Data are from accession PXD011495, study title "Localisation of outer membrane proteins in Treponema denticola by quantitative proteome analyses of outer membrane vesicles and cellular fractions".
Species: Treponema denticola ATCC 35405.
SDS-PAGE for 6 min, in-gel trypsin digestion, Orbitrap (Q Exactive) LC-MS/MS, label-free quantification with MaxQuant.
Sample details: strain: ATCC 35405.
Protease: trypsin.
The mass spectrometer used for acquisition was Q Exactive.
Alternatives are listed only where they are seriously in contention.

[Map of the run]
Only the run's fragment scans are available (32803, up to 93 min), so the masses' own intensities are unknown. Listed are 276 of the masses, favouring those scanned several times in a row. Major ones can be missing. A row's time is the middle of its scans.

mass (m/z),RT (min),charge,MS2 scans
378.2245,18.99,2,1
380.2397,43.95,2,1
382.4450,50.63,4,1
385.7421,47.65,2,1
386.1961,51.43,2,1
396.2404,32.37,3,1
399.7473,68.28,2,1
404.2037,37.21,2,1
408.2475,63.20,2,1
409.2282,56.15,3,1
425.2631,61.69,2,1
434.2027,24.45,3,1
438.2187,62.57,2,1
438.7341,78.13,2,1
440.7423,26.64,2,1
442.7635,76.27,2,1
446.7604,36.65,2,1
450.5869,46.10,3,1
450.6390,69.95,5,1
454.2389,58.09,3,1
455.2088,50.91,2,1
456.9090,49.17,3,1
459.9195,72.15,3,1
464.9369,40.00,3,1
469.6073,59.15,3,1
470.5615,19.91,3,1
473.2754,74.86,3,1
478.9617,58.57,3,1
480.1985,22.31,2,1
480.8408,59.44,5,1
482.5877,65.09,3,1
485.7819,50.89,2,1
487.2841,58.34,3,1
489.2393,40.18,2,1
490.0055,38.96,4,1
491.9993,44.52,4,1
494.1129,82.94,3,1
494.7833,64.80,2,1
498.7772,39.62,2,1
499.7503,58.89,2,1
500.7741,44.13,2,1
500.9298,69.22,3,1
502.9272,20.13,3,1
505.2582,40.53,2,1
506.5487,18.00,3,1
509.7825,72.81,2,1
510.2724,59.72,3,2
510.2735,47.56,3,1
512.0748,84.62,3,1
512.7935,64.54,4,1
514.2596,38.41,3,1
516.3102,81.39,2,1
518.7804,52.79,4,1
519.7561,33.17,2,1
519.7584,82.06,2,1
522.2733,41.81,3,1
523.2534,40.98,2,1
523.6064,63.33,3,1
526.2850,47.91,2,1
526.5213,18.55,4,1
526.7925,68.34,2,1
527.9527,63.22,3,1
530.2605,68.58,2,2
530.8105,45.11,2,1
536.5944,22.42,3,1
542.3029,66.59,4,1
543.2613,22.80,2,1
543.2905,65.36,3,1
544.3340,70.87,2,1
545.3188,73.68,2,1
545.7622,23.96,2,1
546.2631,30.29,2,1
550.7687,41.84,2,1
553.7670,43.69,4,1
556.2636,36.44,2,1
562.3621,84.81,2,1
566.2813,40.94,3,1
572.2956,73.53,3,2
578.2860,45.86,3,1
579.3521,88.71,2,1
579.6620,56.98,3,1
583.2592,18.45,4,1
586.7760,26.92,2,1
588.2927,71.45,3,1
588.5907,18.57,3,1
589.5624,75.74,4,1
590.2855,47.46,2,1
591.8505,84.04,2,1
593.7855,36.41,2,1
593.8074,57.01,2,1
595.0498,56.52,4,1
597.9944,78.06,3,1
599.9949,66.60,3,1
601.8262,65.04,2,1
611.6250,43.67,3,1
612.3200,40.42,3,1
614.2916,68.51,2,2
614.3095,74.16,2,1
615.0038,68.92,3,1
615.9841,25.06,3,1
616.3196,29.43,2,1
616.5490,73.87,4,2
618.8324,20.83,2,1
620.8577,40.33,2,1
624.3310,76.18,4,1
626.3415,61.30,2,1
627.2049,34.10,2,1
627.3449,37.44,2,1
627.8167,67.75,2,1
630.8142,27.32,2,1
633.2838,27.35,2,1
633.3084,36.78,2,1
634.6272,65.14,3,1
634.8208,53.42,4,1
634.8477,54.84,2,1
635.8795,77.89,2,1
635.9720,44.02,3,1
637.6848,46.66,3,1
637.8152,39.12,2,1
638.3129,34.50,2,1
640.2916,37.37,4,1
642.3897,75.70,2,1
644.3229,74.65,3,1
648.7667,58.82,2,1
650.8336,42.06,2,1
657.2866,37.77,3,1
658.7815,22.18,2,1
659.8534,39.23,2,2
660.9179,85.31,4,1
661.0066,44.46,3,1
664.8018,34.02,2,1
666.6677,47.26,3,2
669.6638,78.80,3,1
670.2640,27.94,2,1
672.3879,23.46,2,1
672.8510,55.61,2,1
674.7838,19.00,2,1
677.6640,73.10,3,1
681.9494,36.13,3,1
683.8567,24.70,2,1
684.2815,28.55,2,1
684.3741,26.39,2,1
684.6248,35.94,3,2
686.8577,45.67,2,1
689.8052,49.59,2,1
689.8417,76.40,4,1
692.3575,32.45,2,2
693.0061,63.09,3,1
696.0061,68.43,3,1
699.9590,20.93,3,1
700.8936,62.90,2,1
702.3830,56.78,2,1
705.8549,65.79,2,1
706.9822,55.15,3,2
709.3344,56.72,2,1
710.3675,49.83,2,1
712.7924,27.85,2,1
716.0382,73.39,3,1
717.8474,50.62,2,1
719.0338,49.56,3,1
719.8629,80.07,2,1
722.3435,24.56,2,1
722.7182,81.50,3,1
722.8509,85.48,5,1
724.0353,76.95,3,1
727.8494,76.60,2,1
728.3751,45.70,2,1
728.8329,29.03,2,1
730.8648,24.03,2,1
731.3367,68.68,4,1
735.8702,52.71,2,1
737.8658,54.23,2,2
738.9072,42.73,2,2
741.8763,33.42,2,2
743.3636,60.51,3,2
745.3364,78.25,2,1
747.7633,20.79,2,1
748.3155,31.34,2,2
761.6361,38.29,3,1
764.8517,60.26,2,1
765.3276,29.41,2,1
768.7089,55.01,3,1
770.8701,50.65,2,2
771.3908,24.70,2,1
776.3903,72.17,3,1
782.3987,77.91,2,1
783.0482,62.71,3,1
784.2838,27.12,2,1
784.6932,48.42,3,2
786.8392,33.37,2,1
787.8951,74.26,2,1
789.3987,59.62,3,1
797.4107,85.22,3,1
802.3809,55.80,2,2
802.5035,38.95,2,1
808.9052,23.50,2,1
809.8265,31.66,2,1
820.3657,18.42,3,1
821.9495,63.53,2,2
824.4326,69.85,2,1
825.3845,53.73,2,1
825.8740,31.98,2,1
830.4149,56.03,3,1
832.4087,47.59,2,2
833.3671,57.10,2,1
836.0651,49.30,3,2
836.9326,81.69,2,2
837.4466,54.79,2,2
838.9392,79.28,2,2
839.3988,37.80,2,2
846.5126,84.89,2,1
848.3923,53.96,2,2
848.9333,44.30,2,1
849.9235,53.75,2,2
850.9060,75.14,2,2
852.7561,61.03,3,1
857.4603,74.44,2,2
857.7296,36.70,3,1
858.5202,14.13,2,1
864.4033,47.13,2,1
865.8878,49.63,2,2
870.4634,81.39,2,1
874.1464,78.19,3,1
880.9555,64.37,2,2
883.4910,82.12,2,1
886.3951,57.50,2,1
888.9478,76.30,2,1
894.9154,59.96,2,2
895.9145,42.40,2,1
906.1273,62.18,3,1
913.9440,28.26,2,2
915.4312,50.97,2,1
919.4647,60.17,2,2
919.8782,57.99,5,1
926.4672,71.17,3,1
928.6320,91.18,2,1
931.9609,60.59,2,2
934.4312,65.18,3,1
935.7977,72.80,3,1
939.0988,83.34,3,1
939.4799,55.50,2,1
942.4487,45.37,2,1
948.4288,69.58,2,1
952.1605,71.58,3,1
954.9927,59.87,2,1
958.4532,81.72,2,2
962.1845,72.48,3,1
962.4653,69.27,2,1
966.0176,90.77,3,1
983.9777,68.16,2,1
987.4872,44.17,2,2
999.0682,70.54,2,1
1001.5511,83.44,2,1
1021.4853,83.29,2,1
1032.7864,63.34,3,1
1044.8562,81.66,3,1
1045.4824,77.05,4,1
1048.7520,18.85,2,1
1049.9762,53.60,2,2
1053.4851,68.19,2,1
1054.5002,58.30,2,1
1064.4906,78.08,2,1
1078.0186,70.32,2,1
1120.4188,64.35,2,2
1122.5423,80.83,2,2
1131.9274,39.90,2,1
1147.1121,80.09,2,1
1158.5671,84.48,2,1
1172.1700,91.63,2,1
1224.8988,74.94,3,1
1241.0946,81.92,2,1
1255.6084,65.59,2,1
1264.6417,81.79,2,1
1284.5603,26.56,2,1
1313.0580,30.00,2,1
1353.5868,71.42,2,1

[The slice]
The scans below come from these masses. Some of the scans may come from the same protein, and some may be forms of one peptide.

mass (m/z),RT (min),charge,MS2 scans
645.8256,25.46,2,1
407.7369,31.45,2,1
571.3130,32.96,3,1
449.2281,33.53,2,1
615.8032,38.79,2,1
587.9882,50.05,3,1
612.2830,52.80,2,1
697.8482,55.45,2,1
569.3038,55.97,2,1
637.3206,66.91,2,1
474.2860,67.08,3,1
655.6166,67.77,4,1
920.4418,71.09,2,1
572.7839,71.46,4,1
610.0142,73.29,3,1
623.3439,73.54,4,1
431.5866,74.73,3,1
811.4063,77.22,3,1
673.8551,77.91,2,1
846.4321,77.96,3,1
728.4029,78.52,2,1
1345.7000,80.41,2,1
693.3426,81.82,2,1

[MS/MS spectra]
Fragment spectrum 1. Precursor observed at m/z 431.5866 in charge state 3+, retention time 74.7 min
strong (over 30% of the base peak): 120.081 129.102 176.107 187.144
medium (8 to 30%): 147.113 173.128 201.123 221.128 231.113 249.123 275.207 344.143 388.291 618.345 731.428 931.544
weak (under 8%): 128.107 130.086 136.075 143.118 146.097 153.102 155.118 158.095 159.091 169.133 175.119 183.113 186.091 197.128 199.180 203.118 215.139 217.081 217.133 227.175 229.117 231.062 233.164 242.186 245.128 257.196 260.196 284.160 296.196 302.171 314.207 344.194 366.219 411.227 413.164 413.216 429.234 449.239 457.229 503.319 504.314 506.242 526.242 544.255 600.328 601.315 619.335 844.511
Peptide candidates:
- FTLSIIDDLKK: 0.99
Marked peaks: y1 (147.11); y2 (275.21); y3 (388.29); y4 (503.32); y5 (618.35); y6 (731.43); y6^2 (366.22); y7 (844.51); y8 (931.54); b2 (249.12); b4 (449.24); y1-H2O (129.10); y1-NH3 (130.09); y2-H2O (257.20); y5-NH3 (601.32); b2-H2O (231.11); b3-H2O (344.19); a2 (221.13); internal-LS-CO (173.13); internal-LS-H2O (183.11); internal-TL-CO (187.14); internal-TL-H2O (197.13); internal-II-CO (199.18); internal-LS (201.12); internal-TL (215.14); internal-II (227.18); internal-ID (229.12); internal-DD (231.06); internal-LK (242.19); internal-TLS-H2O (284.16); internal-LSI-H2O (296.20); internal-TLS (302.17); internal-LSI (314.21); internal-IDD (344.14); internal-SIID (429.23); internal-IIDD (457.23); imm(F) (120.08)

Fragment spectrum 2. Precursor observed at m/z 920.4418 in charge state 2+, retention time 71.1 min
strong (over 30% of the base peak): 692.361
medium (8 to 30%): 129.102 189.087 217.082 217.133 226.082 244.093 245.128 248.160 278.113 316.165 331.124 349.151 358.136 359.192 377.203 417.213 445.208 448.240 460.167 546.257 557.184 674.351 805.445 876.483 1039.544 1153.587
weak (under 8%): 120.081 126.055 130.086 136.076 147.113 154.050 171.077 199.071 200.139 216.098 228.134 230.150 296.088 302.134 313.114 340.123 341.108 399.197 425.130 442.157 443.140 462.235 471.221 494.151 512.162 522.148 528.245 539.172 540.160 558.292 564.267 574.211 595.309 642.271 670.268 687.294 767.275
Peptide candidates:
- SENENLNYALPFAETK: 0.99
Marked peaks: y1 (147.11); y2 (248.16); y3 (377.20); y4 (448.24); y5 (595.31); y6 (692.36); y7 (805.45); y8 (876.48); y9 (1039.54); y10 (1153.59); b2 (217.08); b3 (331.12); b4 (460.17); b5 (574.21); b6 (687.29); y1-H2O (129.10); y1-NH3 (130.09); y2-H2O (230.15); y3-H2O (359.19); y6-H2O (674.35); b2-H2O (199.07); b3-H2O (313.11); b4-H2O (442.16); b4-NH3 (443.14); b5-NH3 (557.18); b6-NH3 (670.27); a2 (189.09); internal-NL-CO (200.14); internal-EN-CO (216.10); internal-PF-CO (217.13); internal-EN-H2O (226.08); internal-NL (228.13); internal-EN (244.09); internal-PF (245.13); internal-NY (278.11); internal-AET (302.13); internal-PFA (316.17); internal-NEN-H2O (340.12); internal-NYA (349.15); internal-NEN (358.14); internal-PFAE (445.21); internal-LNYA (462.24); internal-NENL (471.22); internal-PFAET (546.26); imm(F) (120.08); imm(Y) (136.08)

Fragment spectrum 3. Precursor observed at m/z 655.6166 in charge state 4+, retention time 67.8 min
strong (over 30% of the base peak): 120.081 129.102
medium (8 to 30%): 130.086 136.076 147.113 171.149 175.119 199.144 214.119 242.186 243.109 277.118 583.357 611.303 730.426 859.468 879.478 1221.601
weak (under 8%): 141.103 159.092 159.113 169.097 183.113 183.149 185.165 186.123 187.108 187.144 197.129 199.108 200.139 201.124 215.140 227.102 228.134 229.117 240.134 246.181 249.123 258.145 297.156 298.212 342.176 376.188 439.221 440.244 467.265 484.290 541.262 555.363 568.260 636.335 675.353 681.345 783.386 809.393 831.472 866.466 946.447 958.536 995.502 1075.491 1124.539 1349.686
Peptide candidates:
- KINGAVFEVVVLKPEEGKLEYEK selected as M+1: 0.99
Marked peaks: y1 (147.11); y3 (439.22); y4 (568.26); y5 (681.35); y7 (866.47); y8 (995.50); y9 (1124.54); y10 (1221.60); y10^2 (611.30); y11 (1349.69); y11^2 (675.35); b2 (242.19); b5 (484.29); b6 (583.36); b7 (730.43); b8 (859.47); b9 (958.54); y1-H2O (129.10); y1-NH3 (130.09); y2-H2O (258.15); b5-NH3 (467.27); a6 (555.36); a8 (831.47); internal-VV-CO (171.15); internal-GK (186.12); internal-PE-CO (199.11); internal-VV (199.14); internal-IN-CO (200.14); internal-EV-CO (201.12); internal-PE (227.10); internal-IN (228.13); internal-EV (229.12); internal-NGA (243.11); internal-FE-CO (249.12); internal-FE (277.12); internal-VVV (298.21); internal-NGAV (342.18); internal-VFE (376.19); internal-PEEGK (541.26); imm(F) (120.08); imm(Y) (136.08)

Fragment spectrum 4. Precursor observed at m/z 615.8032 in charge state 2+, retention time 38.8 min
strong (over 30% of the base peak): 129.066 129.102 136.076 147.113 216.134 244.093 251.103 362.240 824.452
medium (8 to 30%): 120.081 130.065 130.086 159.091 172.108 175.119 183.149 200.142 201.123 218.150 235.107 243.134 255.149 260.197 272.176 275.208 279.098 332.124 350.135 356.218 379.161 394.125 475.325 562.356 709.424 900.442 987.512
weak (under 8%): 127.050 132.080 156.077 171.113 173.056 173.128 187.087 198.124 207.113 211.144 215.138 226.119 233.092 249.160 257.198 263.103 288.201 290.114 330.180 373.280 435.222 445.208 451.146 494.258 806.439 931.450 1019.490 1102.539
Peptide candidates:
- AGDYDFSISKK: 0.99
Marked peaks: y1 (147.11); y2 (275.21); y3 (362.24); y4 (475.33); y5 (562.36); y6 (709.42); y7 (824.45); y8 (987.51); y8^2 (494.26); y9 (1102.54); b2 (129.07); b3 (244.09); y1-H2O (129.10); y1-NH3 (130.09); y2-H2O (257.20); y7-H2O (806.44); internal-GD (173.06); internal-SI-CO (173.13); internal-SK-H2O (198.12); internal-SI (201.12); internal-FS-CO (207.11); internal-SK (216.13); internal-FS (235.11); internal-DY-CO (251.10); internal-DF (263.10); internal-DY (279.10); internal-DFS-H2O (332.12); internal-DFS (350.14); internal-DYD (394.13); internal-FSIS (435.22); internal-GDYD (451.15); imm(F) (120.08); imm(Y) (136.08)

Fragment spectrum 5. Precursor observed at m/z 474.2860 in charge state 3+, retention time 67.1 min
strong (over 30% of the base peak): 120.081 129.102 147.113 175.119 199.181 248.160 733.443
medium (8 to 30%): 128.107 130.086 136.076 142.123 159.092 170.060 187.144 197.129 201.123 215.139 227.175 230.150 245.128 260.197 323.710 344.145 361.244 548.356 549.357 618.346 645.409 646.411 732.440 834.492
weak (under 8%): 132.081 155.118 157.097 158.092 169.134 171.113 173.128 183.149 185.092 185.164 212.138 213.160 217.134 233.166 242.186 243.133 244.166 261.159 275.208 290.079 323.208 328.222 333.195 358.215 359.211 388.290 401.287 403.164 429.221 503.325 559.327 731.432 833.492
Relative to scan 1, the neutral mass is about 128.10 Da heavier. Recurring here: scan 1's y1, y2, y3, y5 and y6.
Peptide candidates:
- KFTLSIIDDLKK: 0.90
Marked peaks: y1 (147.11); y2 (275.21); y3 (388.29); y5 (618.35); y6 (731.43); y1-H2O (129.10); y1-NH3 (130.09); b3-H2O (359.21); b5-H2O (559.33); imm(F) (120.08)

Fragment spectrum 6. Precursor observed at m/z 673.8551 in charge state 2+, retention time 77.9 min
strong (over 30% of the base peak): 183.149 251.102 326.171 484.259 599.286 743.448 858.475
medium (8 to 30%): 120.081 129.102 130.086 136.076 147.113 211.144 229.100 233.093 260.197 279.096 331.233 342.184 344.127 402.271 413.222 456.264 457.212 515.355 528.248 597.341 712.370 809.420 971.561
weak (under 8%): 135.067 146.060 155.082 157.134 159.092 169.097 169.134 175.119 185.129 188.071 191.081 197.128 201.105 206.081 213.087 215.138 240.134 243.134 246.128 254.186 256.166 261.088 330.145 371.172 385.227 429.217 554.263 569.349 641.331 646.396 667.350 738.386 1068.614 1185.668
Peptide candidates:
- DYPIDPMLAAIK: 0.99
Marked peaks: y1 (147.11); y2 (260.20); y3 (331.23); y4 (402.27); y5 (515.36); y6 (646.40); y7 (743.45); y8 (858.48); y9 (971.56); y10 (1068.61); b2 (279.10); y1-H2O (129.10); y1-NH3 (130.09); b2-H2O (261.09); a2 (251.10); internal-LAA (256.17); internal-PID (326.17); internal-PML (342.18); internal-DPM (344.13); internal-PMLA (413.22); internal-IDPM (457.21); internal-PMLAA (484.26); internal-PIDPM (554.26); internal-PMLAAI (597.34); internal-PIDPML (667.35); imm(Y) (136.08)

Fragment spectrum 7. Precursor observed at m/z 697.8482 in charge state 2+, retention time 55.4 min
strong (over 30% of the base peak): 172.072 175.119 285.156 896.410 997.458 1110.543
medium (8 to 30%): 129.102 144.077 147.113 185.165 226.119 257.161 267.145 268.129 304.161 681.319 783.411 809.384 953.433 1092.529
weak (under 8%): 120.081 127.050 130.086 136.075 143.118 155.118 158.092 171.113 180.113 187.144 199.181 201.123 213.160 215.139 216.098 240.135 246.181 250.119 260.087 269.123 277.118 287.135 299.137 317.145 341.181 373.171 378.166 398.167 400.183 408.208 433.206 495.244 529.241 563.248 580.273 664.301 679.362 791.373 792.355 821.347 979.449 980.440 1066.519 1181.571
Peptide candidates:
- NGLLTSQTFEER: 0.99
Marked peaks: y1 (175.12); y2 (304.16); y3 (433.21); y4 (580.27); y5 (681.32); y6 (809.38); y7 (896.41); y8 (997.46); y9 (1110.54); b2 (172.07); b3 (285.16); y1-NH3 (158.09); y2-NH3 (287.14); y4-NH3 (563.25); y5-NH3 (664.30); y6-H2O (791.37); y6-NH3 (792.36); y8-H2O (979.45); y8-NH3 (980.44); y9-H2O (1092.53); b3-H2O (267.15); b3-NH3 (268.13); a2 (144.08); a3 (257.16); internal-GL-CO (143.12); internal-GL (171.11); internal-LT-CO (187.14); internal-LT (215.14); internal-SQ (216.10); internal-FE (277.12); internal-TSQ-H2O (299.14); internal-TSQ (317.15); internal-TFE (378.17); imm(F) (120.08)

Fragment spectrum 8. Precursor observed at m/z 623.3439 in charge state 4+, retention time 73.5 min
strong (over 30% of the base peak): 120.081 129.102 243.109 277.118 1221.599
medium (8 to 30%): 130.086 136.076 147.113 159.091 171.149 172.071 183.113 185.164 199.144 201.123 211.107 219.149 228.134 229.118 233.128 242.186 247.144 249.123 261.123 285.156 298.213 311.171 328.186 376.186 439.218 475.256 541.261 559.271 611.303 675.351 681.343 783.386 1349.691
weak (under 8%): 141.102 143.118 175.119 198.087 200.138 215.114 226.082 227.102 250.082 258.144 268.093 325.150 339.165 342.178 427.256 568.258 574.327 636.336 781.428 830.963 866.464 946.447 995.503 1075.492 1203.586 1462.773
Peptide candidates:
- INGAVFEVVVLKPEEGKLEYEK: 0.99
Marked peaks: y1 (147.11); y3 (439.22); y4 (568.26); y5 (681.34); y7 (866.46); y8 (995.50); y10 (1221.60); y10^2 (611.30); y11 (1349.69); y11^2 (675.35); y12 (1462.77); y13^2 (781.43); y14^2 (830.96); b2 (228.13); b3 (285.16); y1-H2O (129.10); y1-NH3 (130.09); y2-H2O (258.14); y10-H2O (1203.59); b2-NH3 (211.11); b4-NH3 (339.17); a2 (200.14); internal-NGA (243.11); internal-VVV (298.21); internal-EVV (328.19); internal-NGAV (342.18); internal-VFE (376.19); internal-EVVV (427.26); internal-VFEV (475.26); internal-PEEGK (541.26); imm(F) (120.08); imm(Y) (136.08)

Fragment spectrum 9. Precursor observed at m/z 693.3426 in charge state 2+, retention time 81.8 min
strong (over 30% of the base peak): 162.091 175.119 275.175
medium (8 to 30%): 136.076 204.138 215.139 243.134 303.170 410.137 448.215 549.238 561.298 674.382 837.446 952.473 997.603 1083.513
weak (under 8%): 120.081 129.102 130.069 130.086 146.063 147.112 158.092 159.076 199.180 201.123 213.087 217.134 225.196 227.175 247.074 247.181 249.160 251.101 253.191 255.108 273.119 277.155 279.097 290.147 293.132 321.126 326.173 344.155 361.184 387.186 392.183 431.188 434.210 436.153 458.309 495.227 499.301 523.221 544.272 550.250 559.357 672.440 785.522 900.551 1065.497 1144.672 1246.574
Peptide candidates:
- [Delta:H(2)C(2)]-LYMDYILSADR: 0.85
Marked peaks: y1 (175.12); y2 (290.15); y3 (361.18); y4 (448.22); y5 (561.30); y6 (674.38); y7 (837.45); y8 (952.47); y9 (1083.51); y10 (1246.57); b2 (303.17); b3 (434.21); b4 (549.24); y1-NH3 (158.09); y2-NH3 (273.12); y3-NH3 (344.16); y4-NH3 (431.19); y5-NH3 (544.27); y9-H2O (1065.50); a2 (275.18); internal-SA (159.08); internal-IL-CO (199.18); internal-LS (201.12); internal-IL (227.18); internal-MD (247.07); internal-YI-CO (249.16); internal-DY-CO (251.10); internal-YI (277.16); internal-DY (279.10); internal-LSAD (387.19); internal-DYI (392.18); internal-YMD (410.14); internal-MDYI (523.22); imm(Y) (136.08)

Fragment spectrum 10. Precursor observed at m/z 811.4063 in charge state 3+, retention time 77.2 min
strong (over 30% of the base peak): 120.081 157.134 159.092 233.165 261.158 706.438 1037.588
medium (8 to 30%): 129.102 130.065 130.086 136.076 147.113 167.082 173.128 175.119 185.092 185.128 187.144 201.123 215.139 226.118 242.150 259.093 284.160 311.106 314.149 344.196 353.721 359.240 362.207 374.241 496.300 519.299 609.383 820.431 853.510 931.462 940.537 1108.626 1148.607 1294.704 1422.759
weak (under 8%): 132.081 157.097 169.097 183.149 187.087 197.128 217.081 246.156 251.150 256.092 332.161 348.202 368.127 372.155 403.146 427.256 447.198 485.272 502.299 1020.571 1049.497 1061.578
Peptide candidates:
- ALGSEEIM[Oxidation]YGAWAPSFPLHLAR: 0.99
Marked peaks: y1 (175.12); y2 (246.16); y3 (359.24); y4 (496.30); y5 (609.38); y6 (706.44); y6^2 (353.72); y7 (853.51); y7^2 (427.26); y8 (940.54); y9 (1037.59); y9^2 (519.30); y10 (1108.63); y11 (1294.70); y13 (1422.76); b2 (185.13); b3 (242.15); y9-NH3 (1020.57); a2 (157.13); internal-PS-CO (157.10); internal-PS-H2O (167.08); internal-AP (169.10); internal-PS (185.09); internal-SE (217.08); internal-LH (251.15); internal-EE (259.09); internal-M[Oxidation]Y (311.11); internal-PSF-H2O (314.15); internal-PSF (332.16); internal-PLH (348.20); internal-M[Oxidation]YG (368.13); internal-GSEE (403.15); imm(F) (120.08); imm(Y) (136.08); imm(W) (159.09)

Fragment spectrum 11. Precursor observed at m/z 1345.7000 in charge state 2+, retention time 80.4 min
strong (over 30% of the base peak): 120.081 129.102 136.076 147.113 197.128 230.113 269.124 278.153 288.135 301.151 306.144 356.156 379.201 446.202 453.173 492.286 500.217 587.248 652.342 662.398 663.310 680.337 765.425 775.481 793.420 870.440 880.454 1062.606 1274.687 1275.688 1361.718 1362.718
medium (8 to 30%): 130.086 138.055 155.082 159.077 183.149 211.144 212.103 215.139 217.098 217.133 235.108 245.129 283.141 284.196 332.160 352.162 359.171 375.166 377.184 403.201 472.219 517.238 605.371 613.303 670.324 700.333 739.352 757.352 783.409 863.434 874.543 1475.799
Peptide candidates:
- FSAAASPGNSGGPLISPDGMVLGIITMK selected as M+2: 0.95
Marked peaks: y1 (147.11); y2 (278.15); y3 (379.20); y4 (492.29); y5 (605.37); y6 (662.40); y7 (775.48); y8 (874.54); y10 (1062.61); y12 (1274.69); y13 (1361.72); b2 (235.11); b3 (306.14); b4 (377.18); y1-H2O (129.10); y1-NH3 (130.09); b2-H2O (217.10); b3-H2O (288.14); b4-H2O (359.17); b6-H2O (517.24); internal-GGP (212.10); internal-SAA (230.11); internal-PGN (269.12); internal-LGI (284.20); internal-SAAA (301.15); internal-SPGN (356.16); internal-PDGMV (500.22); internal-PDGMVL (613.30); imm(F) (120.08); y12+i (1275.69); y13+i (1362.72)

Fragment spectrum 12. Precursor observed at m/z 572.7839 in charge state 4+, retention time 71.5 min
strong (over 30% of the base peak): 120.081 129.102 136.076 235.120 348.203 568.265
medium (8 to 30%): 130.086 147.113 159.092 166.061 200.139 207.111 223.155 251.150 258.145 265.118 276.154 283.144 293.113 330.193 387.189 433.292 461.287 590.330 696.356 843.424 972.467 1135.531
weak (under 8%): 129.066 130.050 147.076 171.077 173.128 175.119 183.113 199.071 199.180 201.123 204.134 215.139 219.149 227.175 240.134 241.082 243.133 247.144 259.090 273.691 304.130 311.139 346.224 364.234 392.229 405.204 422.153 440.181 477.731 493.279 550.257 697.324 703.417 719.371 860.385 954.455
Peptide candidates:
- LPHILEESSFYEFKYEEK: 0.99
Marked peaks: y1 (147.11); y2 (276.15); y4 (568.27); y5 (696.36); y6 (843.42); y7 (972.47); y8 (1135.53); b3 (348.20); b4 (461.29); b6 (703.42); y1-H2O (129.10); y1-NH3 (130.09); y2-H2O (258.15); y3-H2O (387.19); y7-H2O (954.46); y7-H2O^2 (477.73); b3-H2O (330.19); a4 (433.29); internal-IL-CO (199.18); internal-LE-CO (215.14); internal-HI-CO (223.16); internal-IL (227.18); internal-PH (235.12); internal-LE (243.13); internal-HI (251.15); internal-YE-CO (265.12); internal-FY-CO (283.14); internal-YE (293.11); internal-FY (311.14); internal-HIL (364.23); internal-YEE (422.15); internal-FYE (440.18); internal-HILE (493.28); internal-PHILE (590.33); internal-PHILEE (719.37); imm(F) (120.08); imm(Y) (136.08)

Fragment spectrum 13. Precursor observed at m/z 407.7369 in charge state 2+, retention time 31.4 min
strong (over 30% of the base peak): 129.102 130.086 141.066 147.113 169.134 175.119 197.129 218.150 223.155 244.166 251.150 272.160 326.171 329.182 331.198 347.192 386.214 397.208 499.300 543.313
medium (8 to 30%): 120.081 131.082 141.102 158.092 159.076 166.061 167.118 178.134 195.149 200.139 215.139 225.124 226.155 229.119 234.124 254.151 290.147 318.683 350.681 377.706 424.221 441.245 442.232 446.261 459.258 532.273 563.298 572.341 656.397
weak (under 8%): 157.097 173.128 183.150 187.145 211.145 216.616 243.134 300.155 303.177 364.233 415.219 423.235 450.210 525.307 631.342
Peptide candidates:
- ELIQSPK: 0.90
Marked peaks: y1 (147.11); y2 (244.17); y3 (331.20); y4 (459.26); y5 (572.34); b2 (243.13); y1-H2O (129.10); y1-NH3 (130.09); y2-H2O (226.16); y4-H2O (441.25); y4-NH3 (442.23); b2-H2O (225.12); a2 (215.14)

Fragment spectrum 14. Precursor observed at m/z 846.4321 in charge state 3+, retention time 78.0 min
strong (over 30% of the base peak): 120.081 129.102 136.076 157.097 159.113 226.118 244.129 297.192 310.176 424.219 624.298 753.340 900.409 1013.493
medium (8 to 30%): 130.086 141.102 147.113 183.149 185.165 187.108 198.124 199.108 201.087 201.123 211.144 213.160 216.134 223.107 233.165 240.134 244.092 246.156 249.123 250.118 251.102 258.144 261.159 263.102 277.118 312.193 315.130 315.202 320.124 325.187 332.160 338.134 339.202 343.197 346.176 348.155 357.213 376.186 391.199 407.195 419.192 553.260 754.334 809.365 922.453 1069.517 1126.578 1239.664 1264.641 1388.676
Peptide candidates:
- VGSVLSYSVEKDFIIFEAENYK: 0.99
Marked peaks: y1 (147.11); y2 (310.18); y3 (424.22); y4 (553.26); y5 (624.30); y6 (753.34); y7 (900.41); y8 (1013.49); y9 (1126.58); y11 (1388.68); b2 (157.10); b3 (244.13); b4 (343.20); b12 (1264.64); y1-NH3 (130.09); y3-NH3 (407.20); b3-H2O (226.12); b4-H2O (325.19); a2 (129.10); a3 (216.13); a4 (315.20); internal-SV-CO (159.11); internal-VL-CO (185.17); internal-SV (187.11); internal-EA (201.09); internal-LS (201.12); internal-VL (213.16); internal-SY-CO (223.11); internal-FI-CO (233.17); internal-EK-H2O (240.13); internal-EN (244.09); internal-FE-CO (249.12); internal-SY (251.10); internal-EK (258.14); internal-FI (261.16); internal-DF (263.10); internal-FE (277.12); internal-AEN (315.13); internal-SYS-H2O (320.12); internal-SYS (338.13); internal-VEK-H2O (339.20); internal-FEA (348.16); internal-VEK (357.21); internal-DFI (376.19); internal-KDF (391.20); imm(F) (120.08); imm(Y) (136.08)

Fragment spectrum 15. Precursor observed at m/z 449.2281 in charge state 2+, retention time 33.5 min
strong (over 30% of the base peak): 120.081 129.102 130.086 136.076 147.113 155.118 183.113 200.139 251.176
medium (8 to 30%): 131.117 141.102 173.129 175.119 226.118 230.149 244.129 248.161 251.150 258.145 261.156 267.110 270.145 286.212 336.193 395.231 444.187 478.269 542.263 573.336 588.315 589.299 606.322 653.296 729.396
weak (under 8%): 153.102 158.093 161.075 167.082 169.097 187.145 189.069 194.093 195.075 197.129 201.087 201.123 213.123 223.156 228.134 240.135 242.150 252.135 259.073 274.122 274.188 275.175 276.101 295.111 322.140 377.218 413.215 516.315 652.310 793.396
Peptide candidates:
- NLQM[Oxidation]FTK: 0.90
Marked peaks: y1 (147.11); y2 (248.16); y3 (395.23); y4 (542.26); b2 (228.13); y1-H2O (129.10); y1-NH3 (130.09); y2-H2O (230.15); y3-H2O (377.22); y4-CH4SO (478.27); y5-CH4SO (606.32); y5-H2O (652.31); y5-NH3 (653.30); a2 (200.14); imm(F) (120.08)

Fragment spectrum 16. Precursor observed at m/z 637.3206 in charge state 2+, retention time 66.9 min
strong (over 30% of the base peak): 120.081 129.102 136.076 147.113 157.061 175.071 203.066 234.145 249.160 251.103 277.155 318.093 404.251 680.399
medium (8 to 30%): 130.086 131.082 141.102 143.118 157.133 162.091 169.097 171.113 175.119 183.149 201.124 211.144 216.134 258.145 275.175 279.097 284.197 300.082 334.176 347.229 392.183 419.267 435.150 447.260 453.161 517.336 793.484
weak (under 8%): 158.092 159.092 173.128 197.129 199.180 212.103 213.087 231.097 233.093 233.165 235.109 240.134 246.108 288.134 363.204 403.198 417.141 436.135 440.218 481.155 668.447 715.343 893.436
Peptide candidates:
- SDDYIYIGLSK: 0.99
Marked peaks: y1 (147.11); y2 (234.15); y3 (347.23); y4 (404.25); y5 (517.34); y6 (680.40); y7 (793.48); b2 (203.07); b3 (318.09); b4 (481.16); y1-H2O (129.10); y1-NH3 (130.09); y2-H2O (216.13); b3-H2O (300.08); a2 (175.07); a4 (453.16); internal-IG-CO (143.12); internal-IG (171.11); internal-LS-CO (173.13); internal-LS (201.12); internal-GLS-H2O (240.13); internal-YI-CO (249.16); internal-DY-CO (251.10); internal-GLS (258.15); internal-YI (277.16); internal-DY (279.10); internal-IGL (284.20); internal-YIG (334.18); internal-DYI (392.18); internal-YIY (440.22); internal-IYIG (447.26); imm(Y) (136.08)

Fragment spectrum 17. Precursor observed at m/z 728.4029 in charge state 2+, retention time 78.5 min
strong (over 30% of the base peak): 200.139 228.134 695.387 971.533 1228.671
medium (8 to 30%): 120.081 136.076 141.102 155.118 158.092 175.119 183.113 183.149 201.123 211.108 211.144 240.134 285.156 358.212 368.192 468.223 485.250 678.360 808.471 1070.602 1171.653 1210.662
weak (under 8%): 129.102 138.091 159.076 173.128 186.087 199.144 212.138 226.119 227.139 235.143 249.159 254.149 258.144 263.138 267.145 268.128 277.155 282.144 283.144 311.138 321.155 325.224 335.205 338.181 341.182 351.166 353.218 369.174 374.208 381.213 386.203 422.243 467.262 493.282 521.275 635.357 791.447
Peptide candidates:
- NLGTVYLPIFYR: 0.99
Marked peaks: y1 (175.12); y2 (338.18); y3 (485.25); y5 (695.39); y6 (808.47); y7 (971.53); y8 (1070.60); y9 (1171.65); y10 (1228.67); b2 (228.13); b3 (285.16); b4 (386.20); y1-NH3 (158.09); y2-NH3 (321.16); y3-NH3 (468.22); y5-NH3 (678.36); y6-NH3 (791.45); y10-H2O (1210.66); b2-NH3 (211.11); b3-H2O (267.15); b3-NH3 (268.13); b4-H2O (368.19); b4-NH3 (369.17); b5-H2O (467.26); a2 (200.14); internal-GT (159.08); internal-TV-CO (173.13); internal-TV-H2O (183.11); internal-LP-CO (183.15); internal-TV (201.12); internal-LP (211.14); internal-VY-CO (235.14); internal-GTV-H2O (240.13); internal-YL-CO (249.16); internal-GTV (258.14); internal-VY (263.14); internal-YL (277.16); internal-FY-CO (283.14); internal-FY (311.14); internal-PIF (358.21); internal-YLP (374.21); internal-PIFY (521.28); imm(F) (120.08); imm(Y) (136.08)

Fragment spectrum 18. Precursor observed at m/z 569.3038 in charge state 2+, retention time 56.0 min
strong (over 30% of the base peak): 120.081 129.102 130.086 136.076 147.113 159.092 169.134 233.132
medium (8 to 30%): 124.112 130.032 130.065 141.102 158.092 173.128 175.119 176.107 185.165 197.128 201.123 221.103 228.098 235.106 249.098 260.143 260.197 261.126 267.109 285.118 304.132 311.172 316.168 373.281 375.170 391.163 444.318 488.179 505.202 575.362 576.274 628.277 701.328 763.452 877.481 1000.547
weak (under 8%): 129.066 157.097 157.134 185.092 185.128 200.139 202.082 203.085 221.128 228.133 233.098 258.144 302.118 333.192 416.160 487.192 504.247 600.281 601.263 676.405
Peptide candidates:
- M[Oxidation]LNSTMALIK: 0.99
Marked peaks: y1 (147.11); y2 (260.20); y3 (373.28); y4 (444.32); y5 (575.36); y6 (676.41); y8 (877.48); b2 (261.13); b3 (375.17); y1-H2O (129.10); y1-NH3 (130.09); b2-CH4SO (197.13); b3-CH4SO (311.17); b7-CH4SO (701.33); a2 (233.13); internal-TMA (304.13); internal-MAL (316.17); internal-STMA (391.16)

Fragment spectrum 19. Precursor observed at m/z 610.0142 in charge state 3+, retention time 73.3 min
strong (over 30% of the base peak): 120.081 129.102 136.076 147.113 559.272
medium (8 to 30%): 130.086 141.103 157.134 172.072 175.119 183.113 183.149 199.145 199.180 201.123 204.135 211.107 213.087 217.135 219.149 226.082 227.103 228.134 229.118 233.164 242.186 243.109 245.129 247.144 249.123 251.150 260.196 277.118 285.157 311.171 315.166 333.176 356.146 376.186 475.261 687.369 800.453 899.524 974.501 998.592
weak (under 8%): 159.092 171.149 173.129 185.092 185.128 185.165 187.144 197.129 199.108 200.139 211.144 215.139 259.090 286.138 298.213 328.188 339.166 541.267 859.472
Against scan 8, this peptide measures about 662.33 Da lighter. The peaks in common include scan 8's b2, b3 and y1. Moved by the same mass: scan 8's y7 to 204.14 (y2 here), y8 to 333.18 (y3 here), y10 to 559.27 (y5 here), y11 to 687.37 (y6 here), y12 to 800.45 (y7 here).
Peptide candidates:
- INGAVFEVVVLKPEEGK: 0.99
Marked peaks: y1 (147.11); y2 (204.14); y3 (333.18); y5 (559.27); y6 (687.37); y7 (800.45); y8 (899.52); y9 (998.59); b2 (228.13); b3 (285.16); y1-H2O (129.10); y1-NH3 (130.09); y3-H2O (315.17); y5-H2O (541.27); b2-NH3 (211.11); b4-NH3 (339.17); a2 (200.14); internal-NGA (243.11); internal-VVV (298.21); internal-EVV (328.19); internal-PEE (356.15); internal-VFE (376.19); imm(F) (120.08)

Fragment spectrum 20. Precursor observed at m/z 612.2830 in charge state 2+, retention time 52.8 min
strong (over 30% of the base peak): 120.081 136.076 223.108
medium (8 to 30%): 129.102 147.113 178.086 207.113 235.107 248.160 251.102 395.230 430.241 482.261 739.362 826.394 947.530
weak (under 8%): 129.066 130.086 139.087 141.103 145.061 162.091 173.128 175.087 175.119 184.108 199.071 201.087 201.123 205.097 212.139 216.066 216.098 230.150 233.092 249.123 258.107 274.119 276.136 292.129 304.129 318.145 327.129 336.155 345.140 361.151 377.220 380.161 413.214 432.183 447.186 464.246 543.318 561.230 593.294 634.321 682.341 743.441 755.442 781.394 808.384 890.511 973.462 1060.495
Peptide candidates:
- YSFSGAESFTK: 0.99
Marked peaks: y1 (147.11); y2 (248.16); y3 (395.23); y4 (482.26); y6 (682.34); y7 (739.36); y8 (826.39); y9 (973.46); y10 (1060.50); b2 (251.10); y1-H2O (129.10); y1-NH3 (130.09); y2-H2O (230.15); y3-H2O (377.22); y4-H2O (464.25); y5-H2O (593.29); y8-H2O (808.38); b2-H2O (233.09); b3-H2O (380.16); a2 (223.11); internal-GA (129.07); internal-SG (145.06); internal-AE (201.09); internal-SF-CO (207.11); internal-SGA (216.10); internal-SF (235.11); internal-FT (249.12); internal-GAE (258.11); internal-FSG-H2O (274.12); internal-FSG (292.13); internal-SFT-H2O (318.15); internal-SFT (336.16); internal-SGAE (345.14); imm(F) (120.08); imm(Y) (136.08)

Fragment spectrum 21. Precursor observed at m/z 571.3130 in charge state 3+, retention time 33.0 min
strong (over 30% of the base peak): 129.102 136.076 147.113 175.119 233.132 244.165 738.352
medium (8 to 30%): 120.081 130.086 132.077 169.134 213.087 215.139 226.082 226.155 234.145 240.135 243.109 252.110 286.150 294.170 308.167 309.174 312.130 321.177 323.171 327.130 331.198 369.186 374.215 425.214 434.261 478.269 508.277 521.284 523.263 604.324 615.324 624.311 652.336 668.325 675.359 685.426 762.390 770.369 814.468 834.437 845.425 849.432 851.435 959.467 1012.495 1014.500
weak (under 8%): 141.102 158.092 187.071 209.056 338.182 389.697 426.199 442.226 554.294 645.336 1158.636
Against scan 13, the neutral mass is about 897.46 Da heavier. Recurring here: that scan's y1, y2 and y3.
Peptide candidates:
- KPDNVSEKELIQSPK: 0.99
Marked peaks: y1 (147.11); y2 (244.17); y3 (331.20); y6 (685.43); y7 (814.47); y10 (1158.64); b2 (226.16); b5 (554.29); b7 (770.37); y1-H2O (129.10); y1-NH3 (130.09); y4-NH3 (442.23); b3-H2O (323.17); internal-PDN (327.13); internal-PDNV (426.20)

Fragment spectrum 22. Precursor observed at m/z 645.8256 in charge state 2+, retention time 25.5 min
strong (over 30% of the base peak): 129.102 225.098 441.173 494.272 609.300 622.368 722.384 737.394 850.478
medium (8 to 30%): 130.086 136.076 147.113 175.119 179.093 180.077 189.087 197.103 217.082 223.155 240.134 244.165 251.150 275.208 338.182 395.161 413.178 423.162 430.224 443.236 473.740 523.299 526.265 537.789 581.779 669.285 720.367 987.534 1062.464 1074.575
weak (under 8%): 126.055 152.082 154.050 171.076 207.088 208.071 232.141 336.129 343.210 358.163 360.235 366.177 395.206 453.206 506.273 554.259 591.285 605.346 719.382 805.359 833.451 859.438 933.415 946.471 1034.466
Peptide candidates:
- SESHIDVYGRK: 0.99
Marked peaks: y1 (147.11); y3 (360.24); y4 (523.30); y5 (622.37); y6 (737.39); y7 (850.48); y8 (987.53); y8^2 (494.27); y9 (1074.58); y9^2 (537.79); b2 (217.08); b4 (441.17); b5 (554.26); b6 (669.29); y1-H2O (129.10); y1-NH3 (130.09); y3-NH3 (343.21); y4-NH3 (506.27); y5-NH3 (605.35); y6-H2O (719.38); y6-NH3 (720.37); y7-NH3 (833.45); b4-H2O (423.16); a2 (189.09); a4 (413.18); a5 (526.27); internal-SH-CO (197.10); internal-SH-H2O (207.09); internal-HI-CO (223.16); internal-SH (225.10); internal-HI (251.15); internal-SHI (338.18); internal-HID (366.18); internal-SHID (453.21); imm(Y) (136.08)

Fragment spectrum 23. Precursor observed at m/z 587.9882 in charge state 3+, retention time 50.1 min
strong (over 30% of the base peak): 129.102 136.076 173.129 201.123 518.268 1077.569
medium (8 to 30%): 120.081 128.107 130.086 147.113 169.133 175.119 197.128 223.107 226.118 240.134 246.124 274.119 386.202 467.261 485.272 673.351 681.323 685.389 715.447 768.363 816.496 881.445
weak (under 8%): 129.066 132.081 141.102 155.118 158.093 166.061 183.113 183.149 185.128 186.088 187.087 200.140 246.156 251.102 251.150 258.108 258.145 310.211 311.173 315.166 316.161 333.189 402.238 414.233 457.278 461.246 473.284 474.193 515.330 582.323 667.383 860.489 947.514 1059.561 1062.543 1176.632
Peptide candidates:
- TVAGEKVPVLSYGQASR: 0.98
Marked peaks: y1 (175.12); y3 (333.19); y4 (461.25); y5 (518.27); y7 (768.36); y8 (881.45); y10 (1077.57); y11 (1176.63); b2 (201.12); b7 (685.39); y1-NH3 (158.09); y3-NH3 (316.16); y10-H2O (1059.56); b2-H2O (183.11); b4-H2O (311.17); b7-H2O (667.38); a2 (173.13); internal-AG (129.07); internal-VP-CO (169.13); internal-GQ (186.09); internal-VP (197.13); internal-SY-CO (223.11); internal-EK-H2O (240.13); internal-SY (251.10); internal-AGE (258.11); internal-EK (258.15); internal-PVL (310.21); internal-GEK (315.17); internal-AGEK (386.20); internal-GEKV (414.23); imm(Y) (136.08)

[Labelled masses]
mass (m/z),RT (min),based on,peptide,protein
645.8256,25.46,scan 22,SESHIDVYGRK,Serine protease (Q73LY4)
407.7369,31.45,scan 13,ELIQSPK,Serine protease (Q73LY4)
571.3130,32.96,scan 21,KPDNVSEKELIQSPK,Serine protease (Q73LY4)
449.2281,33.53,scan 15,NLQM[Oxidation]FTK,Serine protease (Q73LY4)
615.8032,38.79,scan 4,AGDYDFSISKK,Serine protease (Q73LY4)
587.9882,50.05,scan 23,TVAGEKVPVLSYGQASR,Serine protease (Q73LY4)
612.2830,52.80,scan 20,YSFSGAESFTK,Serine protease (Q73LY4)
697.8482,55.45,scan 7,NGLLTSQTFEER,Serine protease (Q73LY4)
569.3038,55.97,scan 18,M[Oxidation]LNSTMALIK,Serine protease (Q73LY4)
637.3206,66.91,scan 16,SDDYIYIGLSK,Serine protease (Q73LY4)
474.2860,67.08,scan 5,KFTLSIIDDLKK,Serine protease (Q73LY4)
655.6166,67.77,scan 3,KINGAVFEVVVLKPEEGKLEYEK selected as M+1,Serine protease (Q73LY4)
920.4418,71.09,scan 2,SENENLNYALPFAETK,Serine protease (Q73LY4)
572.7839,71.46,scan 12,LPHILEESSFYEFKYEEK,Serine protease (Q73LY4)
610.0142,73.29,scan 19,INGAVFEVVVLKPEEGK,Serine protease (Q73LY4)
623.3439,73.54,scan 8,INGAVFEVVVLKPEEGKLEYEK,Serine protease (Q73LY4)
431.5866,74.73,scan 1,FTLSIIDDLKK,Serine protease (Q73LY4)
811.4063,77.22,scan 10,ALGSEEIM[Oxidation]YGAWAPSFPLHLAR,Serine protease (Q73LY4)
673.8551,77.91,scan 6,DYPIDPMLAAIK,Serine protease (Q73LY4)
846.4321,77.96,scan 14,VGSVLSYSVEKDFIIFEAENYK,Serine protease (Q73LY4)
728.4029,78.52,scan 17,NLGTVYLPIFYR,Serine protease (Q73LY4)
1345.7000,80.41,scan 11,FSAAASPGNSGGPLISPDGMVLGIITMK selected as M+2,Serine protease (Q73LY4)
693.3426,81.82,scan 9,[Delta:H(2)C(2)]-LYMDYILSADR,Serine protease (Q73LY4)

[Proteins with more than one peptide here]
- Scans 1, 2, 3, 4, 5, 6, 7, 8, 9, 10, 11, 12, 13, 14, 15, 16, 17, 18, 19, 20, 21, 22 and 23: 23 peptides of Serine protease (TDE_1728, Q73LY4). These scans cover residues 32-54, 114-135, 169-180, 189-232, 237-266, 284-295, 297-329, 359-394, 398-425, 499-510, 522-532, 561-567 and 570-580 of its 672 residues.